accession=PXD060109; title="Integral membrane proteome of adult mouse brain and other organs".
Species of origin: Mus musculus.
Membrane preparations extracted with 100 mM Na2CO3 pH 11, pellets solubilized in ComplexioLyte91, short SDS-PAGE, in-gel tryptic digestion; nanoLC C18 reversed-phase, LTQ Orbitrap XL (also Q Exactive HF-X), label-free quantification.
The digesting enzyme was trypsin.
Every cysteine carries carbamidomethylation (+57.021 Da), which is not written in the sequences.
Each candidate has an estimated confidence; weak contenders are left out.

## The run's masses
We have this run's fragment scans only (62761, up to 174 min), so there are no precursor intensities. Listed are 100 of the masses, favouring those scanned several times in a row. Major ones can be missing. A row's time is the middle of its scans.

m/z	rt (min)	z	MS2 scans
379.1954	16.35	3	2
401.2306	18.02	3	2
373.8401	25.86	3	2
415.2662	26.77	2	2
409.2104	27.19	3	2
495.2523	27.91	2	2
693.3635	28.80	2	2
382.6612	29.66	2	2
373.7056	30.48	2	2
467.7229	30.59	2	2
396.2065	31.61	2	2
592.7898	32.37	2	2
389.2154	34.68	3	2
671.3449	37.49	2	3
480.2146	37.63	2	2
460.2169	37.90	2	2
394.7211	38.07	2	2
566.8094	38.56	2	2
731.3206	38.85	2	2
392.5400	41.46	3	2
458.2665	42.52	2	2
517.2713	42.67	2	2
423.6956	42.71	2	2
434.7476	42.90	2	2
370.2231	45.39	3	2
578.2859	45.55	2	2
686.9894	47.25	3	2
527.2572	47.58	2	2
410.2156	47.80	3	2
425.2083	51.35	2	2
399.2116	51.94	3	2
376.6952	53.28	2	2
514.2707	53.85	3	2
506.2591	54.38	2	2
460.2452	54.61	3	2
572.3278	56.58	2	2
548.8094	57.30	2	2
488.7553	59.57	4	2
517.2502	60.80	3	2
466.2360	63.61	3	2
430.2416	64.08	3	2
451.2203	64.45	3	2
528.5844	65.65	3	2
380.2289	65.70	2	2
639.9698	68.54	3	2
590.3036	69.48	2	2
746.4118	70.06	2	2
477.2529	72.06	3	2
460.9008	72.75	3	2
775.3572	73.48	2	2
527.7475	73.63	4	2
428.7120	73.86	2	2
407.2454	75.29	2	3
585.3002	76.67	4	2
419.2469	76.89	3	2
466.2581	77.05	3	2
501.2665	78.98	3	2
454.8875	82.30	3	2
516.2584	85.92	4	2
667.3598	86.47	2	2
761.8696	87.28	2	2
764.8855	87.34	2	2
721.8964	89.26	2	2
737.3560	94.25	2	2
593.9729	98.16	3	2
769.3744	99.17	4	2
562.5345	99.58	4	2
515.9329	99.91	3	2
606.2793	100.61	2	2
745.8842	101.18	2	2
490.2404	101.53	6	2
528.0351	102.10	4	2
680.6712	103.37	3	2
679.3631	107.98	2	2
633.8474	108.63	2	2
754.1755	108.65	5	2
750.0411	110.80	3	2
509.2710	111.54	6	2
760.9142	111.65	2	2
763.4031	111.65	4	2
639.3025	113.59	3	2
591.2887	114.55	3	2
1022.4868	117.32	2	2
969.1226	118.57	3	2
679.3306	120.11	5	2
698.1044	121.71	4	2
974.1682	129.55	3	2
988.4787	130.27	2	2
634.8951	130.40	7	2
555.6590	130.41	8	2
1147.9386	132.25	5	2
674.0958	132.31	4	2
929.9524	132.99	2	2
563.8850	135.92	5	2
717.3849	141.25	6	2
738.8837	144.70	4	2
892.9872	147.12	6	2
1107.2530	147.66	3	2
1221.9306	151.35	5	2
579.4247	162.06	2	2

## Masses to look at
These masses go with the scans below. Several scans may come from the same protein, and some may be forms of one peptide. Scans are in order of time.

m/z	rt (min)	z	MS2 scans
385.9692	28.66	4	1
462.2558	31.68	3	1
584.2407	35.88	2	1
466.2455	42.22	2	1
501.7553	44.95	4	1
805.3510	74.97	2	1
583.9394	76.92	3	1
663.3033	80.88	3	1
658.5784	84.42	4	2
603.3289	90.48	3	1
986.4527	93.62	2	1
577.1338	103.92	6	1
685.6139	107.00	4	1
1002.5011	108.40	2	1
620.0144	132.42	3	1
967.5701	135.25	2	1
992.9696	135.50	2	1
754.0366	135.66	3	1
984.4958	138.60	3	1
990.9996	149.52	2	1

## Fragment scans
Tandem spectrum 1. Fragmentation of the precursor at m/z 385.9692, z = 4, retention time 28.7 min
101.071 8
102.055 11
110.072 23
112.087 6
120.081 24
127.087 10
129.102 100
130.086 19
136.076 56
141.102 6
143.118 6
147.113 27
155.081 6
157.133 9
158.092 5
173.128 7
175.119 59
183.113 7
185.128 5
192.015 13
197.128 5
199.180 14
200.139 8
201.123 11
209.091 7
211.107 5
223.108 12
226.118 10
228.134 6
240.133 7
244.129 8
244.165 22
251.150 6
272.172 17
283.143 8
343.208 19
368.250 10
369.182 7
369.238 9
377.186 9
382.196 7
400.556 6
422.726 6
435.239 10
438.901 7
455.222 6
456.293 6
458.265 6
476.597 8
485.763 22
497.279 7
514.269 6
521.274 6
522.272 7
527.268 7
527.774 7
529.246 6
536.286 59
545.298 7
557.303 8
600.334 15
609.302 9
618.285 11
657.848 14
Assignment: LLDKTTVSHNTRR
Match probability: 99%
Lower-ranked matches: none
Protein: NADH-cytochrome b5 reductase 1 (Cyb5r1, Q9DB73)
What each peak is:
175.119 → y1
435.239 → y7++
485.763 → y8++
536.286 → y9++
600.334 → y10++
400.556 → y10+++
657.848 → y11++
438.901 → y11+++
476.597 → y12+++
158.092 → y1-NH3
527.774 → y9-NH3++
199.180 → a2
458.265 → internal-LDKT
110.072 → imm(H)
112.087 → imm(R-NH3)

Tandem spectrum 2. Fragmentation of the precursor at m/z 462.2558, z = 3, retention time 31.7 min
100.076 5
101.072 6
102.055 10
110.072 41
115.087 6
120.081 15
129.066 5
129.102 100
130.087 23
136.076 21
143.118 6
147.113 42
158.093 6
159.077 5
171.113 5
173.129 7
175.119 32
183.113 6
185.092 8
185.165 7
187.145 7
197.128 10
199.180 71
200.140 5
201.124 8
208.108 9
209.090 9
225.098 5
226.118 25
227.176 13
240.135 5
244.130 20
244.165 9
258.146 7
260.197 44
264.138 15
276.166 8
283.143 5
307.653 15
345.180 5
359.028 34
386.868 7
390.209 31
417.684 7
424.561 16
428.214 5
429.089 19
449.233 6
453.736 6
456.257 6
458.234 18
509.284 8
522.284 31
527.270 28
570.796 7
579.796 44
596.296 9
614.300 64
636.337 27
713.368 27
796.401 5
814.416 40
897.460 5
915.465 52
Relative to scan 1, the neutral mass is about 156.10 Da lighter. The peaks in common include scan 1's y1. Shifted by that mass, divided by the ion's charge: that scan's y9++ to 458.234 (y8++ here), y10++ to 522.284 (y9++ here), y11++ to 579.796 (y10++ here), y11+++ to 386.868 (y10+++ here), y12+++ to 424.561 (y11+++ here).
Assignment: LLDKTTVSHNTR
Match probability: 99%
Lower-ranked matches: none
Protein: NADH-cytochrome b5 reductase 1 (Cyb5r1, Q9DB73)
What each peak is:
175.119 → y1
276.166 → y2
390.209 → y3
527.270 → y4
264.138 → y4++
614.300 → y5
307.653 → y5++
713.368 → y6
814.416 → y7
915.465 → y8
458.234 → y8++
522.284 → y9++
579.796 → y10++
386.868 → y10+++
636.337 → y11++
424.561 → y11+++
227.176 → b2
158.093 → y1-NH3
796.401 → y7-H2O
897.460 → y8-H2O
449.233 → y8-H2O++
570.796 → y10-H2O++
199.180 → a2
456.257 → precursor-H2O+++
173.129 → internal-TV-CO
183.113 → internal-TV-H2O
201.124 → internal-TV
225.098 → internal-SH
244.130 → internal-DK
110.072 → imm(H)

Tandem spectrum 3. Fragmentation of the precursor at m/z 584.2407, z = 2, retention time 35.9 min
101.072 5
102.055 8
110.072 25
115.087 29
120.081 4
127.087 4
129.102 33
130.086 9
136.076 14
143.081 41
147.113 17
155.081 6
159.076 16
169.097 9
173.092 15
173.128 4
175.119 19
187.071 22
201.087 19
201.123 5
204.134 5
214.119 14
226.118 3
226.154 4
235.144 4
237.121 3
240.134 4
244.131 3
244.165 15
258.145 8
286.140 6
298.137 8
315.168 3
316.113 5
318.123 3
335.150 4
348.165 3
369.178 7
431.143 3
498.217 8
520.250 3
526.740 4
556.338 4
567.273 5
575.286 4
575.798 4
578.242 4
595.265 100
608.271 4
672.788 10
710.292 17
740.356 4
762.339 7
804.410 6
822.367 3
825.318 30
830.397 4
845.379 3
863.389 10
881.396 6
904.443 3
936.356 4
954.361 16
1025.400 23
Assignment: AAAEDDPYCR
Match probability: 99%
Lower-ranked matches: none
Protein: Oxysterol-binding protein-related protein 5 (Osbpl5, Q9ER64)
What each peak is:
175.119 → y1
335.150 → y2
498.217 → y3
595.265 → y4
710.292 → y5
825.318 → y6
954.361 → y7
1025.400 → y8
143.081 → b2
214.119 → b3
318.123 → y2-NH3
578.242 → y4-NH3
936.356 → y7-H2O
115.087 → a2
173.092 → internal-AE-CO
201.087 → internal-AE
316.113 → internal-AED
431.143 → internal-AEDD
102.055 → imm(E)
136.076 → imm(Y)

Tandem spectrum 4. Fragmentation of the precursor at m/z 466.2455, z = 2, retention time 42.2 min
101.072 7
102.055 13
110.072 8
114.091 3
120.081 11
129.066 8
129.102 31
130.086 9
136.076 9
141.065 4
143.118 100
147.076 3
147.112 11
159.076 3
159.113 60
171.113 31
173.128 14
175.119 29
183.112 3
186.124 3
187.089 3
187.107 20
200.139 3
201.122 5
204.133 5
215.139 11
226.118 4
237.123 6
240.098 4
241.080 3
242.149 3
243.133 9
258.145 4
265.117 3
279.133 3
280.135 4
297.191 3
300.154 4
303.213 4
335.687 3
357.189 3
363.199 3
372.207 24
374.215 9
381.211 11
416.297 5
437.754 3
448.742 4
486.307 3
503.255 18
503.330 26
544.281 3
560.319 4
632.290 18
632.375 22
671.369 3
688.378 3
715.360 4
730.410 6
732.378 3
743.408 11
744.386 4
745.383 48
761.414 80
Assignment: SVLEEAQR
Match probability: 99%
Lower-ranked matches: none
Protein: Oxysterol-binding protein-related protein 5 (Osbpl5, Q9ER64)
What each peak is:
175.119 → y1
374.215 → y3
503.255 → y4
632.290 → y5
745.383 → y6
187.107 → b2
357.189 → y3-NH3
159.113 → a2
101.072 → imm(Q)
102.055 → imm(E)

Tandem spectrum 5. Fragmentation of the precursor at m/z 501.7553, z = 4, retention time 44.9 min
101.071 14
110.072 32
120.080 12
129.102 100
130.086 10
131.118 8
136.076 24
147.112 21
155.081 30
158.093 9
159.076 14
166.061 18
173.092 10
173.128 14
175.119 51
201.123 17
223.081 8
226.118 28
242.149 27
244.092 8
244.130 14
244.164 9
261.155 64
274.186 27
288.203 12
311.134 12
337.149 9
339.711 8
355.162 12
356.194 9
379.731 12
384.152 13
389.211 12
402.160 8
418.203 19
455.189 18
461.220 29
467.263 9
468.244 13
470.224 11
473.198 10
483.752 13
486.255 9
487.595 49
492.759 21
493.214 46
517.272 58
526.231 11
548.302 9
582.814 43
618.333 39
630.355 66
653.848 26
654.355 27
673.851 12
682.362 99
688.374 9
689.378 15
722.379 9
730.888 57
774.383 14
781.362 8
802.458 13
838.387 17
Assignment: TGGDAAAPGAAGTQAELPHRR
Match probability: 99%
Lower-ranked matches: none
Protein: Protein ERGIC-53 (Lman1, Q9D0F3)
What each peak is:
175.119 → y1
339.711 → y5++
582.814 → y10++
618.333 → y11++
653.848 → y12++
682.362 → y13++
730.888 → y14++
487.595 → y14+++
159.076 → b2
402.160 → b5
473.198 → b6
158.093 → y1-NH3
548.302 → y4-NH3
673.851 → y13-NH3++
722.379 → y14-NH3++
384.152 → b5-H2O
455.189 → b6-H2O
226.118 → internal-APG
244.092 → internal-GDA
101.071 → imm(Q)
110.072 → imm(H)
654.355 → y12++ M+1

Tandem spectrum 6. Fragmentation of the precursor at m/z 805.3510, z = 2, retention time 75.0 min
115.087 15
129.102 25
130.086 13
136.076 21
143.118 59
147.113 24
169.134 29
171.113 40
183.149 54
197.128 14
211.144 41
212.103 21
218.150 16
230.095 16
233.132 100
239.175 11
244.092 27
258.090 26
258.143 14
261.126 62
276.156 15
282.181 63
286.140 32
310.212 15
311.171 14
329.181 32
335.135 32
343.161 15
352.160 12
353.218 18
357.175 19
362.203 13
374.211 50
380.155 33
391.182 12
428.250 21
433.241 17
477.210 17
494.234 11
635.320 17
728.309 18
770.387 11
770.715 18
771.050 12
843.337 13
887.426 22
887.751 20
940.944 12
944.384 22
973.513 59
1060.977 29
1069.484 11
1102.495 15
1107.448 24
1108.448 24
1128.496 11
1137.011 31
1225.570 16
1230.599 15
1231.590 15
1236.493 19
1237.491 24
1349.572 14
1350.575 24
Assignment: M[Oxidation]LLEYTDSSYDEK
Match probability: 99%
Lower-ranked matches: none
Protein: Glutathione S-transferase Mu 1 (Gstm1, P10649)
What each peak is:
147.113 → y1
276.156 → y2
391.182 → y3
728.309 → y6
843.337 → y7
944.384 → y8
1107.448 → y9
1236.493 → y10
1349.572 → y11
261.126 → b2
374.211 → b3
129.102 → y1-H2O
130.086 → y1-NH3
258.143 → y2-H2O
197.128 → b2-CH4SO
310.212 → b3-CH4SO
233.132 → a2
136.076 → imm(Y)
1108.448 → y9 M+1
1237.491 → y10 M+1

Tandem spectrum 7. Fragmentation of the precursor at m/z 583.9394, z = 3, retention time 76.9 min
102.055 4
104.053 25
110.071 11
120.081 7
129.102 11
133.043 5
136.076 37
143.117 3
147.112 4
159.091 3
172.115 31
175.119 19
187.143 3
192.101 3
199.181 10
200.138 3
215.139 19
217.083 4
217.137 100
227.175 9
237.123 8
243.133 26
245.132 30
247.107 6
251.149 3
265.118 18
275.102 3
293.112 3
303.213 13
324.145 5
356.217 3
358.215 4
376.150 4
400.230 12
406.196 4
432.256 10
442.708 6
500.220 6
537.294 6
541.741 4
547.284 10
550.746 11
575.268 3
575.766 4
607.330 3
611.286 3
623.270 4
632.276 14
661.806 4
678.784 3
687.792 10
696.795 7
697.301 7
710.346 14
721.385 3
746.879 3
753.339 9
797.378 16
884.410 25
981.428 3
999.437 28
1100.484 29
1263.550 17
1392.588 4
Assignment: MLLEYTDSSYDEKR
Match probability: 99%
Lower-ranked matches: none
Protein: Glutathione S-transferase Mu 1 (Gstm1, P10649)
What each peak is:
175.119 → y1
303.213 → y2
432.256 → y3
547.284 → y4
710.346 → y5
797.378 → y6
884.410 → y7
442.708 → y7++
999.437 → y8
500.220 → y8++
1100.484 → y9
550.746 → y9++
1263.550 → y10
632.276 → y10++
1392.588 → y11
696.795 → y11++
753.339 → y12++
245.132 → b2
358.215 → b3
981.428 → y8-H2O
541.741 → y9-H2O++
623.270 → y10-H2O++
687.792 → y11-H2O++
217.137 → a2
199.181 → internal-LL-CO
215.139 → internal-LE-CO
217.083 → internal-TD
227.175 → internal-LL
237.123 → internal-YT-CO
243.133 → internal-LE
247.107 → internal-YT-H2O
265.118 → internal-YT
275.102 → internal-EY-H2O
293.112 → internal-EY
356.217 → internal-LLE
406.196 → internal-LEY
102.055 → imm(E)
104.053 → imm(M)
136.076 → imm(Y)
697.301 → y11++ M+1

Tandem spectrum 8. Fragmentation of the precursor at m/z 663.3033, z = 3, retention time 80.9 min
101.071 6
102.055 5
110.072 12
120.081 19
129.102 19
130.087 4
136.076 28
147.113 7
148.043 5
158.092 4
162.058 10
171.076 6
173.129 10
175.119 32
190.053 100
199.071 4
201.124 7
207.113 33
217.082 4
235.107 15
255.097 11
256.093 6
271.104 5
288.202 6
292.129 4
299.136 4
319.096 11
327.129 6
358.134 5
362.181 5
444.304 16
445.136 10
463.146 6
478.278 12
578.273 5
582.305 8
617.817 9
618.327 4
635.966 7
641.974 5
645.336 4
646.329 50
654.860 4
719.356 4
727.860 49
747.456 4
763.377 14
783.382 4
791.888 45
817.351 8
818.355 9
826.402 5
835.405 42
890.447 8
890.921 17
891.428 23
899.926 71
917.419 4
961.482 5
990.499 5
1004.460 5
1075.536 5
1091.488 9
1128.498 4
Assignment: [Acetyl]-M[Oxidation]ESGAYGAANAGGSFDLRR
Match probability: 99%
Lower-ranked matches: none
Protein: Synaptogyrin-2 (Syngr2, O55101)
What each peak is:
175.119 → y1
444.304 → y3
582.305 → y11++
617.817 → y12++
646.329 → y13++
727.860 → y14++
763.377 → y15++
791.888 → y16++
835.405 → y17++
899.926 → y18++
190.053 → b1
319.096 → b2
463.146 → b4
158.092 → y1-NH3
890.447 → y8-NH3
961.482 → y9-NH3
1075.536 → y10-NH3
783.382 → y16-NH3++
826.402 → y17-H2O++
890.921 → y18-H2O++
255.097 → b2-CH4SO
445.136 → b4-H2O
162.058 → a1
641.974 → precursor-CH4SO+++
199.071 → internal-ES-H2O
207.113 → internal-AY-CO
217.082 → internal-ES
235.107 → internal-AY
292.129 → internal-GAY
102.055 → imm(E)
120.081 → imm(F)
136.076 → imm(Y)
891.428 → y18-H2O++ M+1

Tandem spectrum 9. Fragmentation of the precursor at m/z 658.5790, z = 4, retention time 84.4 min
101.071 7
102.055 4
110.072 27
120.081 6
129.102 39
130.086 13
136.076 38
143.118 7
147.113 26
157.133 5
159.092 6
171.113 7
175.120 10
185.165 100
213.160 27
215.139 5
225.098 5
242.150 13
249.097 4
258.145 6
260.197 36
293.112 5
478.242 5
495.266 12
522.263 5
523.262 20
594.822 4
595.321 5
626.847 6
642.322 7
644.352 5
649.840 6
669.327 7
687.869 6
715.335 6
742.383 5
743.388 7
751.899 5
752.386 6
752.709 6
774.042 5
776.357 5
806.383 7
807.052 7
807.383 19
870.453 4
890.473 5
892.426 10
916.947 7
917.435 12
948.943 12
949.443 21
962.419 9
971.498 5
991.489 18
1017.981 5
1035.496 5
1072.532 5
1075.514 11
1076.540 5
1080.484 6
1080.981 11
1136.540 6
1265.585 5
Assignment: LVSGIQHPGSAGVYETTQHFM[Oxidation]DIK
Match probability: 90%
Lower-ranked matches: none
Protein: Protein ERGIC-53 (Lman1, Q9D0F3)
What each peak is:
147.113 → y1
260.197 → y2
522.263 → y4
669.327 → y5
806.383 → y6
1035.496 → y8
1136.540 → y9
1265.585 → y10
948.943 → y17++
807.052 → y22+++
213.160 → b2
129.102 → y1-H2O
130.086 → y1-NH3
742.383 → y6-CH4SO
870.453 → y7-CH4SO
971.498 → y8-CH4SO
916.947 → y17-CH4SO++
185.165 → a2
143.118 → internal-GI-CO
171.113 → internal-GI
242.150 → internal-IQ
258.145 → internal-SGI
293.112 → internal-YE
101.071 → imm(Q)
102.055 → imm(E)
110.072 → imm(H)
120.081 → imm(F)
136.076 → imm(Y)
807.383 → y22+++ M+1
949.443 → y17++ M+1

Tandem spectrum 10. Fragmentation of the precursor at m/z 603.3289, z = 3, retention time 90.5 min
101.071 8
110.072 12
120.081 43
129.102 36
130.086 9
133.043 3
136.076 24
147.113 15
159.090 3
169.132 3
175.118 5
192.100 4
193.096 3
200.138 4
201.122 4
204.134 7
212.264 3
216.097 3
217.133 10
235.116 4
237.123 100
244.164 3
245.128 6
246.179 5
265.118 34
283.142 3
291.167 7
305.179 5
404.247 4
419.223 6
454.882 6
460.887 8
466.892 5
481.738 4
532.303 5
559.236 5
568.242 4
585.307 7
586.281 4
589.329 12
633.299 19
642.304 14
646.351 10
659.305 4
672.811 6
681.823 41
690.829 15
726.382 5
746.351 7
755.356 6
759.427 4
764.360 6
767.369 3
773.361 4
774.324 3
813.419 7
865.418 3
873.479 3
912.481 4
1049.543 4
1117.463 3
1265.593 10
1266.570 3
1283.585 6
Assignment: LKPFFGSSANINQISGK
Match probability: 99%
Lower-ranked matches: none
Protein: Oxysterol-binding protein-related protein 5 (Osbpl5, Q9ER64)
What each peak is:
147.113 → y1
204.134 → y2
291.167 → y3
404.247 → y4
532.303 → y5
646.351 → y6
759.427 → y7
873.479 → y8
1049.543 → b10
129.102 → y1-H2O
130.086 → y1-NH3
726.382 → y14-H2O++
101.071 → imm(Q)
120.081 → imm(F)

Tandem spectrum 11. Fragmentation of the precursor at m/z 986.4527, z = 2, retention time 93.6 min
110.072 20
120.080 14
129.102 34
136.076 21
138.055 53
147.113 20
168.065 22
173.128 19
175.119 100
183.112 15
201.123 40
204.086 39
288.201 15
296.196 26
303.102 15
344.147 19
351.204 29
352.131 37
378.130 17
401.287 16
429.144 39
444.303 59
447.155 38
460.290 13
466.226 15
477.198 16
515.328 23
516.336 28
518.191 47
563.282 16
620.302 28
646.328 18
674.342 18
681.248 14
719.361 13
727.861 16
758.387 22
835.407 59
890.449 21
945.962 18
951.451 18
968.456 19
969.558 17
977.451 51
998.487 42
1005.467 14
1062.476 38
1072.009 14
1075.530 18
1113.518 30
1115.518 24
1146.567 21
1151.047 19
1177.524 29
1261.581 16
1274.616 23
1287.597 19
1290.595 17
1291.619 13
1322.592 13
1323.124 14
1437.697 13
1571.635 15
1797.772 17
Relative to scan 8, the neutral mass is about 16.00 Da lighter. Shared peaks include that scan's y1, y3, y13++, y14++ and y17++. Moved by the same mass: scan 8's b2 to 303.102, b4 to 447.155.
Assignment: [Acetyl]-MESGAYGAANAGGSFDLRR
Match probability: 90%
Lower-ranked matches: none
Protein: Synaptogyrin-2 (Syngr2, O55101)
What each peak is:
175.119 → y1
444.303 → y3
646.328 → y13++
727.861 → y14++
835.407 → y17++
303.102 → b2
447.155 → b4
518.191 → b5
681.248 → b6
1797.772 → b18
890.449 → y8-NH3
1075.530 → y10-NH3
1146.567 → y11-NH3
1274.616 → y13-NH3
1437.697 → y14-NH3
429.144 → b4-H2O
977.451 → precursor-H2O++
120.080 → imm(F)
136.076 → imm(Y)

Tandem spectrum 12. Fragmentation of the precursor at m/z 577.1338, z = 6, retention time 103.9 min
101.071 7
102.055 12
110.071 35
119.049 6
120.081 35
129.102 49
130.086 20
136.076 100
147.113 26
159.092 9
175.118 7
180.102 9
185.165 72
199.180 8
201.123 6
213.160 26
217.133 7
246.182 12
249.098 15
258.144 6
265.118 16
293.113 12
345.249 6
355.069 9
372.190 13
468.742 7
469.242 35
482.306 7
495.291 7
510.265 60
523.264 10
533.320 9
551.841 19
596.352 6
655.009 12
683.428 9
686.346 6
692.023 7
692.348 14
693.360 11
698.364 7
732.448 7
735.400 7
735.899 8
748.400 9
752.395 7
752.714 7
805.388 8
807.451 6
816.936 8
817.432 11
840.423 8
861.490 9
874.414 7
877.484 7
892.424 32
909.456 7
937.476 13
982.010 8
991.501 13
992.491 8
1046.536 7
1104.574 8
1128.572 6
Assignment: LVSGIQHPGSAGVYETTQHFMDIKEHLHVVK
Match probability: 99%
Lower-ranked matches: none
Protein: Protein ERGIC-53 (Lman1, Q9D0F3)
What each peak is:
147.113 → y1
246.182 → y2
345.249 → y3
482.306 → y4
732.448 → y6
861.490 → y7
495.291 → y8++
551.841 → y9++
748.400 → y12++
816.936 → y13++
982.010 → y16++
655.009 → y16+++
1046.536 → y17++
213.160 → b2
1104.574 → b12
909.456 → b25+++
129.102 → y1-H2O
130.086 → y1-NH3
840.423 → b17-H2O++
185.165 → a2
258.144 → internal-KE
265.118 → internal-YE-CO
293.113 → internal-YE
469.242 → internal-PGSAGV
101.071 → imm(Q)
102.055 → imm(E)
110.071 → imm(H)
120.081 → imm(F)
136.076 → imm(Y)
817.432 → y13++ M+1

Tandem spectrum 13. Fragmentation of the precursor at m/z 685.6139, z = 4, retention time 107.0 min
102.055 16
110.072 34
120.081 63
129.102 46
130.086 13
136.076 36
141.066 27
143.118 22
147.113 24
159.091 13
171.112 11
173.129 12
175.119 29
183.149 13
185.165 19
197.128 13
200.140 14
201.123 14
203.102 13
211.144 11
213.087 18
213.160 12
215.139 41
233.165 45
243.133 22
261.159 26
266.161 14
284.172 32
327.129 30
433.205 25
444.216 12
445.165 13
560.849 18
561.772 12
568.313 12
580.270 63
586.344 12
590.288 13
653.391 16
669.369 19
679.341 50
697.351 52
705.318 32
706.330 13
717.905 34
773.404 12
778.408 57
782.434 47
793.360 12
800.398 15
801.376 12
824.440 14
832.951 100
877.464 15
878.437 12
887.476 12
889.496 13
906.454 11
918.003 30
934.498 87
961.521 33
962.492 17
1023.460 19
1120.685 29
Assignment: IFNSGADLSGITEENAPLKLSQAVHK
Match probability: 99%
Lower-ranked matches: none
Protein: Alpha-1-antitrypsin 1-5 (Serpina1e, Q00898)
What each peak is:
147.113 → y1
284.172 → y2
669.369 → y6
1120.685 → y10
560.849 → y10++
653.391 → y12++
717.905 → y13++
782.434 → y14++
832.951 → y15++
889.496 → y16++
918.003 → y17++
961.521 → y18++
261.159 → b2
590.288 → b6
705.318 → b7
129.102 → y1-H2O
130.086 → y1-NH3
266.161 → y2-H2O
824.440 → y15-NH3++
800.398 → b8-H2O
801.376 → b8-NH3
233.165 → a2
143.118 → internal-GI-CO
171.112 → internal-GI
173.129 → internal-LS-CO
183.149 → internal-PL-CO
197.128 → internal-IT-H2O
201.123 → internal-LS
211.144 → internal-PL
215.139 → internal-IT
102.055 → imm(E)
110.072 → imm(H)
120.081 → imm(F)

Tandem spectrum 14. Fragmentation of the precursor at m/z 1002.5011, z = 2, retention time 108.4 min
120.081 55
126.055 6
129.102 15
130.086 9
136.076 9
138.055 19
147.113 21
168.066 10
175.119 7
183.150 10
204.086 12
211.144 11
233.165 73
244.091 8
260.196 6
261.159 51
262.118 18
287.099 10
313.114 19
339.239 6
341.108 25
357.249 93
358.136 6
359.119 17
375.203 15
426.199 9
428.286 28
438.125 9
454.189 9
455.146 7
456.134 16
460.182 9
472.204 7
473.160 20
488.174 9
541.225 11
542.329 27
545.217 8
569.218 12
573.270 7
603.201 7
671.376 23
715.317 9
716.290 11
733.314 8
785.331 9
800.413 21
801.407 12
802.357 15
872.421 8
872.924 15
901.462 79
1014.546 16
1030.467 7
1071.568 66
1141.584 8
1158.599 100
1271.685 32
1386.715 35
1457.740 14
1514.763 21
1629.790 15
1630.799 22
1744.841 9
Assignment: IFNS[Formyl]GADLSGITEENAPLK
Match probability: 90%
Lower-ranked matches: none
Protein: Alpha-1-antitrypsin 1-5 (Serpina1e, Q00898)
What each peak is:
147.113 → y1
260.196 → y2
357.249 → y3
428.286 → y4
542.329 → y5
671.376 → y6
800.413 → y7
901.462 → y8
1014.546 → y9
1071.568 → y10
1158.599 → y11
1271.685 → y12
1386.715 → y13
1457.740 → y14
1514.763 → y15
1629.790 → y16
872.421 → y17++
261.159 → b2
375.203 → b3
733.314 → b7
129.102 → y1-H2O
130.086 → y1-NH3
339.239 → y3-H2O
716.290 → b7-NH3
233.165 → a2
183.150 → internal-PL-CO
211.144 → internal-PL
244.091 → internal-EN
262.118 → internal-FN
287.099 → internal-NS[Formyl]G
358.136 → internal-NS[Formyl]GA
359.119 → internal-S[Formyl]GAD
120.081 → imm(F)
872.924 → y17++ M+1
1630.799 → y16 M+1

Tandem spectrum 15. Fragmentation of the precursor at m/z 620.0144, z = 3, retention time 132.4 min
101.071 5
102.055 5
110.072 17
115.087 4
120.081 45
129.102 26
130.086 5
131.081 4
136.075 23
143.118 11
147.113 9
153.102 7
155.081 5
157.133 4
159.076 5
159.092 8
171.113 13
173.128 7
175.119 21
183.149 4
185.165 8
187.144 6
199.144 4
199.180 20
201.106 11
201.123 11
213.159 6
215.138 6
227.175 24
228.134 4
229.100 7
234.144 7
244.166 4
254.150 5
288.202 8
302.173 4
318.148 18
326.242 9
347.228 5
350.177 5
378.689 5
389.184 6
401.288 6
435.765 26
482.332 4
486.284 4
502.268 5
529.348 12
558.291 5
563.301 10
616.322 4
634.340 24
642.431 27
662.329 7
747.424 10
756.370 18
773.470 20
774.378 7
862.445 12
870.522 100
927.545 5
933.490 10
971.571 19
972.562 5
Assignment: LGM[Oxidation]IAGGTGITPMLQLIR
Match probability: 99%
Lower-ranked matches: none
Protein: NADH-cytochrome b5 reductase 1 (Cyb5r1, Q9DB73) (or a close relative)
What each peak is:
175.119 → y1
288.202 → y2
401.288 → y3
529.348 → y4
642.431 → y5
773.470 → y6
870.522 → y7
435.765 → y7++
971.571 → y8
486.284 → y8++
171.113 → b2
318.148 → b3
502.268 → b5
774.378 → b9
153.102 → b2-H2O
254.150 → b3-CH4SO
756.370 → b9-H2O
143.118 → a2
131.081 → internal-GT-CO
159.076 → internal-GT
187.144 → internal-IT-CO
199.180 → internal-LI-CO
201.106 → internal-PM-CO
215.138 → internal-IT
227.175 → internal-LI
229.100 → internal-PM
389.184 → internal-GM[Oxidation]IA
101.071 → imm(Q)

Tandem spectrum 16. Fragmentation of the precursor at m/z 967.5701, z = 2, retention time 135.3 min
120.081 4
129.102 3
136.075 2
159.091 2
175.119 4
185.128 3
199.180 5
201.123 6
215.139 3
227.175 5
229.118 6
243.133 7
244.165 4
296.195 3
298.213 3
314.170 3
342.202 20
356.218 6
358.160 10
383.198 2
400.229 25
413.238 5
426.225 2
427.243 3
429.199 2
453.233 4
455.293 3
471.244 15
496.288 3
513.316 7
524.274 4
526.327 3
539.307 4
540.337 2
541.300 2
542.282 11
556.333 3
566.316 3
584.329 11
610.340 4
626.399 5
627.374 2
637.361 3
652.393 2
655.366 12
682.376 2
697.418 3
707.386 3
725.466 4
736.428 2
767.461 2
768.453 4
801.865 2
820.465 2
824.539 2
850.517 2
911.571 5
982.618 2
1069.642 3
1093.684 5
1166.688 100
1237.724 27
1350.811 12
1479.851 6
Assignment: unidentified

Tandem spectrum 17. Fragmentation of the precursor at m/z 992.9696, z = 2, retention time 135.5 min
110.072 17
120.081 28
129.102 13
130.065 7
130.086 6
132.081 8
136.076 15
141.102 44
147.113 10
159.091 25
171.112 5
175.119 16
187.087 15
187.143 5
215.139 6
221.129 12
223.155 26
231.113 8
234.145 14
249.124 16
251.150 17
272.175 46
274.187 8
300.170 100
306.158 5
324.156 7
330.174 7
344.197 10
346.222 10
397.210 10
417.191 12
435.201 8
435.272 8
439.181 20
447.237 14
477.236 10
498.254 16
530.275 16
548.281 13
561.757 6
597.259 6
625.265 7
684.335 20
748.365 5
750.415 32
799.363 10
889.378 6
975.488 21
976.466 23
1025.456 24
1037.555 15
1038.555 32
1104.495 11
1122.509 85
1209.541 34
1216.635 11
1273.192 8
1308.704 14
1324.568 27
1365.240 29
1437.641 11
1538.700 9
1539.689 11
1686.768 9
Assignment: LWFTLDSPPEDWTYSK
Match probability: 99%
Lower-ranked matches: none
Protein: NADH-cytochrome b5 reductase 1 (Cyb5r1, Q9DB73)
What each peak is:
147.113 → y1
234.145 → y2
397.210 → y3
498.254 → y4
684.335 → y5
799.363 → y6
1025.456 → y8
1122.509 → y9
561.757 → y9++
1209.541 → y10
1324.568 → y11
1437.641 → y12
1538.700 → y13
300.170 → b2
447.237 → b3
548.281 → b4
129.102 → y1-H2O
130.086 → y1-NH3
1104.495 → y9-H2O
530.275 → b4-H2O
272.175 → a2
187.143 → internal-TL-CO
215.139 → internal-TL
221.129 → internal-FT-CO
231.113 → internal-FT-H2O
249.124 → internal-FT
324.156 → internal-PPE
417.191 → internal-WFT-H2O
435.201 → internal-WFT
439.181 → internal-PPED
477.236 → internal-FTLD
625.265 → internal-PPEDW
120.081 → imm(F)
136.076 → imm(Y)
159.091 → imm(W)

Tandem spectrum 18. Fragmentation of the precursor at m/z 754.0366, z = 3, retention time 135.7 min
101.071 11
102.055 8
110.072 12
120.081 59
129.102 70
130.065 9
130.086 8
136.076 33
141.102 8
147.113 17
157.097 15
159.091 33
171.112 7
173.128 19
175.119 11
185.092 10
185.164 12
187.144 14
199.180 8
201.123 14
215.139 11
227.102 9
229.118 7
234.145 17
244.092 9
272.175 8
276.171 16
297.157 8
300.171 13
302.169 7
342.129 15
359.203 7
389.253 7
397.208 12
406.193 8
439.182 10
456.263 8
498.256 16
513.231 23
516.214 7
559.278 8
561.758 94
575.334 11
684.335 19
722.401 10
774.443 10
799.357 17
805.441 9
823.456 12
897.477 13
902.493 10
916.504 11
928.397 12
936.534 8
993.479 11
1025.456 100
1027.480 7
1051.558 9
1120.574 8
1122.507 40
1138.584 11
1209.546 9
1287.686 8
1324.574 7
Relative to scan 17, this peptide measures about 275.16 Da heavier. The peaks in common include that scan's y4, y5, y6, y8, y9, y9++, y10 and y11. Shifted by that mass: that scan's b2 to 575.334 (b4 here), b3 to 722.401 (b5 here), b4 to 823.456 (b6 here).
Assignment: FKLWFTLDSPPEDWTYSK
Match probability: 99%
Lower-ranked matches: none
Protein: NADH-cytochrome b5 reductase 1 (Cyb5r1, Q9DB73)
What each peak is:
147.113 → y1
234.145 → y2
397.208 → y3
498.256 → y4
684.335 → y5
799.357 → y6
928.397 → y7
1025.456 → y8
513.231 → y8++
1122.507 → y9
561.758 → y9++
1209.546 → y10
1324.574 → y11
276.171 → b2
389.253 → b3
575.334 → b4
722.401 → b5
823.456 → b6
936.534 → b7
1051.558 → b8
1138.584 → b9
129.102 → y1-H2O
130.086 → y1-NH3
805.441 → b6-H2O
1120.574 → b9-H2O
157.097 → internal-SP-CO
185.092 → internal-SP
187.144 → internal-TL-CO
201.123 → internal-LD-CO
215.139 → internal-TL
227.102 → internal-PE
229.118 → internal-LD
272.175 → internal-LW-CO
300.171 → internal-LW
342.129 → internal-PED
439.182 → internal-PPED
102.055 → imm(E)
120.081 → imm(F)
136.076 → imm(Y)
159.091 → imm(W)

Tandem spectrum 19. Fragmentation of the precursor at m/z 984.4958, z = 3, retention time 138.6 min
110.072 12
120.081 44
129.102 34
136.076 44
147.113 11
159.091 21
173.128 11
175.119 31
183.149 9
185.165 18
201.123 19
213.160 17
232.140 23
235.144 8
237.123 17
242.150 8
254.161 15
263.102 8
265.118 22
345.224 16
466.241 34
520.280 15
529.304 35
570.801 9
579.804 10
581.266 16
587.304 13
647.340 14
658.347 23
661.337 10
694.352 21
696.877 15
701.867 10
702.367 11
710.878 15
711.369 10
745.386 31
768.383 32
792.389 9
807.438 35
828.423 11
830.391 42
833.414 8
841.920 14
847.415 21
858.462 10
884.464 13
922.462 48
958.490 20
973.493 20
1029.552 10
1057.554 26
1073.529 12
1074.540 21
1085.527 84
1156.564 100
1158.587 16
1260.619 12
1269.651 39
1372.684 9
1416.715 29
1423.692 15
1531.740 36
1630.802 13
Assignment: RPWFAGDKVTYVDFLAYDILDQYR
Match probability: 99%
Lower-ranked matches: none
Protein: Glutathione S-transferase Mu 1 (Gstm1, P10649) (or a close relative)
What each peak is:
175.119 → y1
466.241 → y3
581.266 → y4
694.352 → y5
807.438 → y6
922.462 → y7
1085.527 → y8
1156.564 → y9
1269.651 → y10
1416.715 → y11
1531.740 → y12
1630.802 → y13
254.161 → b2
587.304 → b4
658.347 → b5
830.391 → b7
958.490 → b8
1057.554 → b9
579.804 → b10++
661.337 → b11++
710.878 → b12++
768.383 → b13++
841.920 → b14++
520.280 → b9-H2O++
570.801 → b10-H2O++
701.867 → b12-H2O++
702.367 → b12-NH3++
833.414 → b14-NH3++
173.128 → internal-VT-CO
201.123 → internal-VT
237.123 → internal-TY-CO
263.102 → internal-DF
265.118 → internal-TY
120.081 → imm(F)
136.076 → imm(Y)
159.091 → imm(W)

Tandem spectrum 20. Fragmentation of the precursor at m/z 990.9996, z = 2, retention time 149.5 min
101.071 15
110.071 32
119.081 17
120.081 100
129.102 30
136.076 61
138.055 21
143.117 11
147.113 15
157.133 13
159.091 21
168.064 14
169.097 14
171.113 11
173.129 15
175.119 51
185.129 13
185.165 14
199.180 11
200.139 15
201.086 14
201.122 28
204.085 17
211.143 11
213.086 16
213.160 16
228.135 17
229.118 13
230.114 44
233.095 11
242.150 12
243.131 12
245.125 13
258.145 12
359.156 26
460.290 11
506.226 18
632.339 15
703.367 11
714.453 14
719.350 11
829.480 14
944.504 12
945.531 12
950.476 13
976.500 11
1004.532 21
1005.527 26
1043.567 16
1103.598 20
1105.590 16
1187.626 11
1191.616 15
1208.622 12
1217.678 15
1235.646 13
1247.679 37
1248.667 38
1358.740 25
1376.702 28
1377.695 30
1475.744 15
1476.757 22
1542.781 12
Assignment: TQEFVEGFVDDLLEALR
Match probability: 99%
Lower-ranked matches: none
Protein: Inositol 1,4,5-trisphosphate receptor-interacting protein (Itprip, Q3TNL8)
What each peak is:
175.119 → y1
714.453 → y6
829.480 → y7
944.504 → y8
1043.567 → y9
1247.679 → y11
1376.702 → y12
230.114 → b2
359.156 → b3
506.226 → b4
213.086 → b2-NH3
101.071 → imm(Q)
120.081 → imm(F)
1377.695 → y12 M+1

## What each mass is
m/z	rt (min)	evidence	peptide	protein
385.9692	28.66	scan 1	LLDKTTVSHNTRR	Cyb5r1
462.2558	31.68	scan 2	LLDKTTVSHNTR	Cyb5r1
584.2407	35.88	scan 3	AAAEDDPYCR	Osbpl5
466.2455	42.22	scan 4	SVLEEAQR	Osbpl5
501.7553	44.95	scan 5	TGGDAAAPGAAGTQAELPHRR	Lman1
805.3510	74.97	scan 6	M[Oxidation]LLEYTDSSYDEK	Gstm1
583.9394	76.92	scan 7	MLLEYTDSSYDEKR	Gstm1
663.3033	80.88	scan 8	[Acetyl]-M[Oxidation]ESGAYGAANAGGSFDLRR	Syngr2
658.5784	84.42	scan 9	LVSGIQHPGSAGVYETTQHFM[Oxidation]DIK	Lman1
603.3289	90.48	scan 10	LKPFFGSSANINQISGK	Osbpl5
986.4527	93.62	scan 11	[Acetyl]-MESGAYGAANAGGSFDLRR	Syngr2
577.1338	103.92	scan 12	LVSGIQHPGSAGVYETTQHFMDIKEHLHVVK	Lman1
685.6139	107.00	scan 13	IFNSGADLSGITEENAPLKLSQAVHK	Serpina1e
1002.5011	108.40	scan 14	IFNS[Formyl]GADLSGITEENAPLK	Serpina1e
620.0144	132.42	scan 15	LGM[Oxidation]IAGGTGITPMLQLIR	Cyb5r1 (or a close relative)
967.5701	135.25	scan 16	unassigned	-
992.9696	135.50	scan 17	LWFTLDSPPEDWTYSK	Cyb5r1
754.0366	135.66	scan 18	FKLWFTLDSPPEDWTYSK	Cyb5r1
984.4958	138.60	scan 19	RPWFAGDKVTYVDFLAYDILDQYR	Gstm1 (or a close relative)
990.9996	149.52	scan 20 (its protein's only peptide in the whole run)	TQEFVEGFVDDLLEALR	Itprip (rests on one peptide)

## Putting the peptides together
- Scans 1, 2, 15, 17 and 18: 5 peptides of NADH-cytochrome b5 reductase 1 (Cyb5r1, Q9DB73). These scans cover residues 51-63, 179-196 and 237-254 of its 305 residues. 1 of the peptides could also come from a close relative.
- Scans 3, 4 and 10: 3 peptides of Oxysterol-binding protein-related protein 5 (Osbpl5, Q9ER64). These scans cover residues 415-424, 571-587 and 670-677 of its 874 residues.
- Scans 5, 9 and 12: 3 peptides of Protein ERGIC-53 (Lman1, Q9D0F3). These scans cover residues 33-53 and 424-454 of its 517 residues.
- Scans 6, 7 and 19: 3 peptides of Glutathione S-transferase Mu 1 (Gstm1, P10649). These scans cover residues 19-32 and 145-168 of its 218 residues. 1 of the peptides could also come from a close relative.
- Scans 13 and 14: 2 peptides of Alpha-1-antitrypsin 1-5 (Serpina1e, Q00898). These scans cover residues 329-354 of its 413 residues.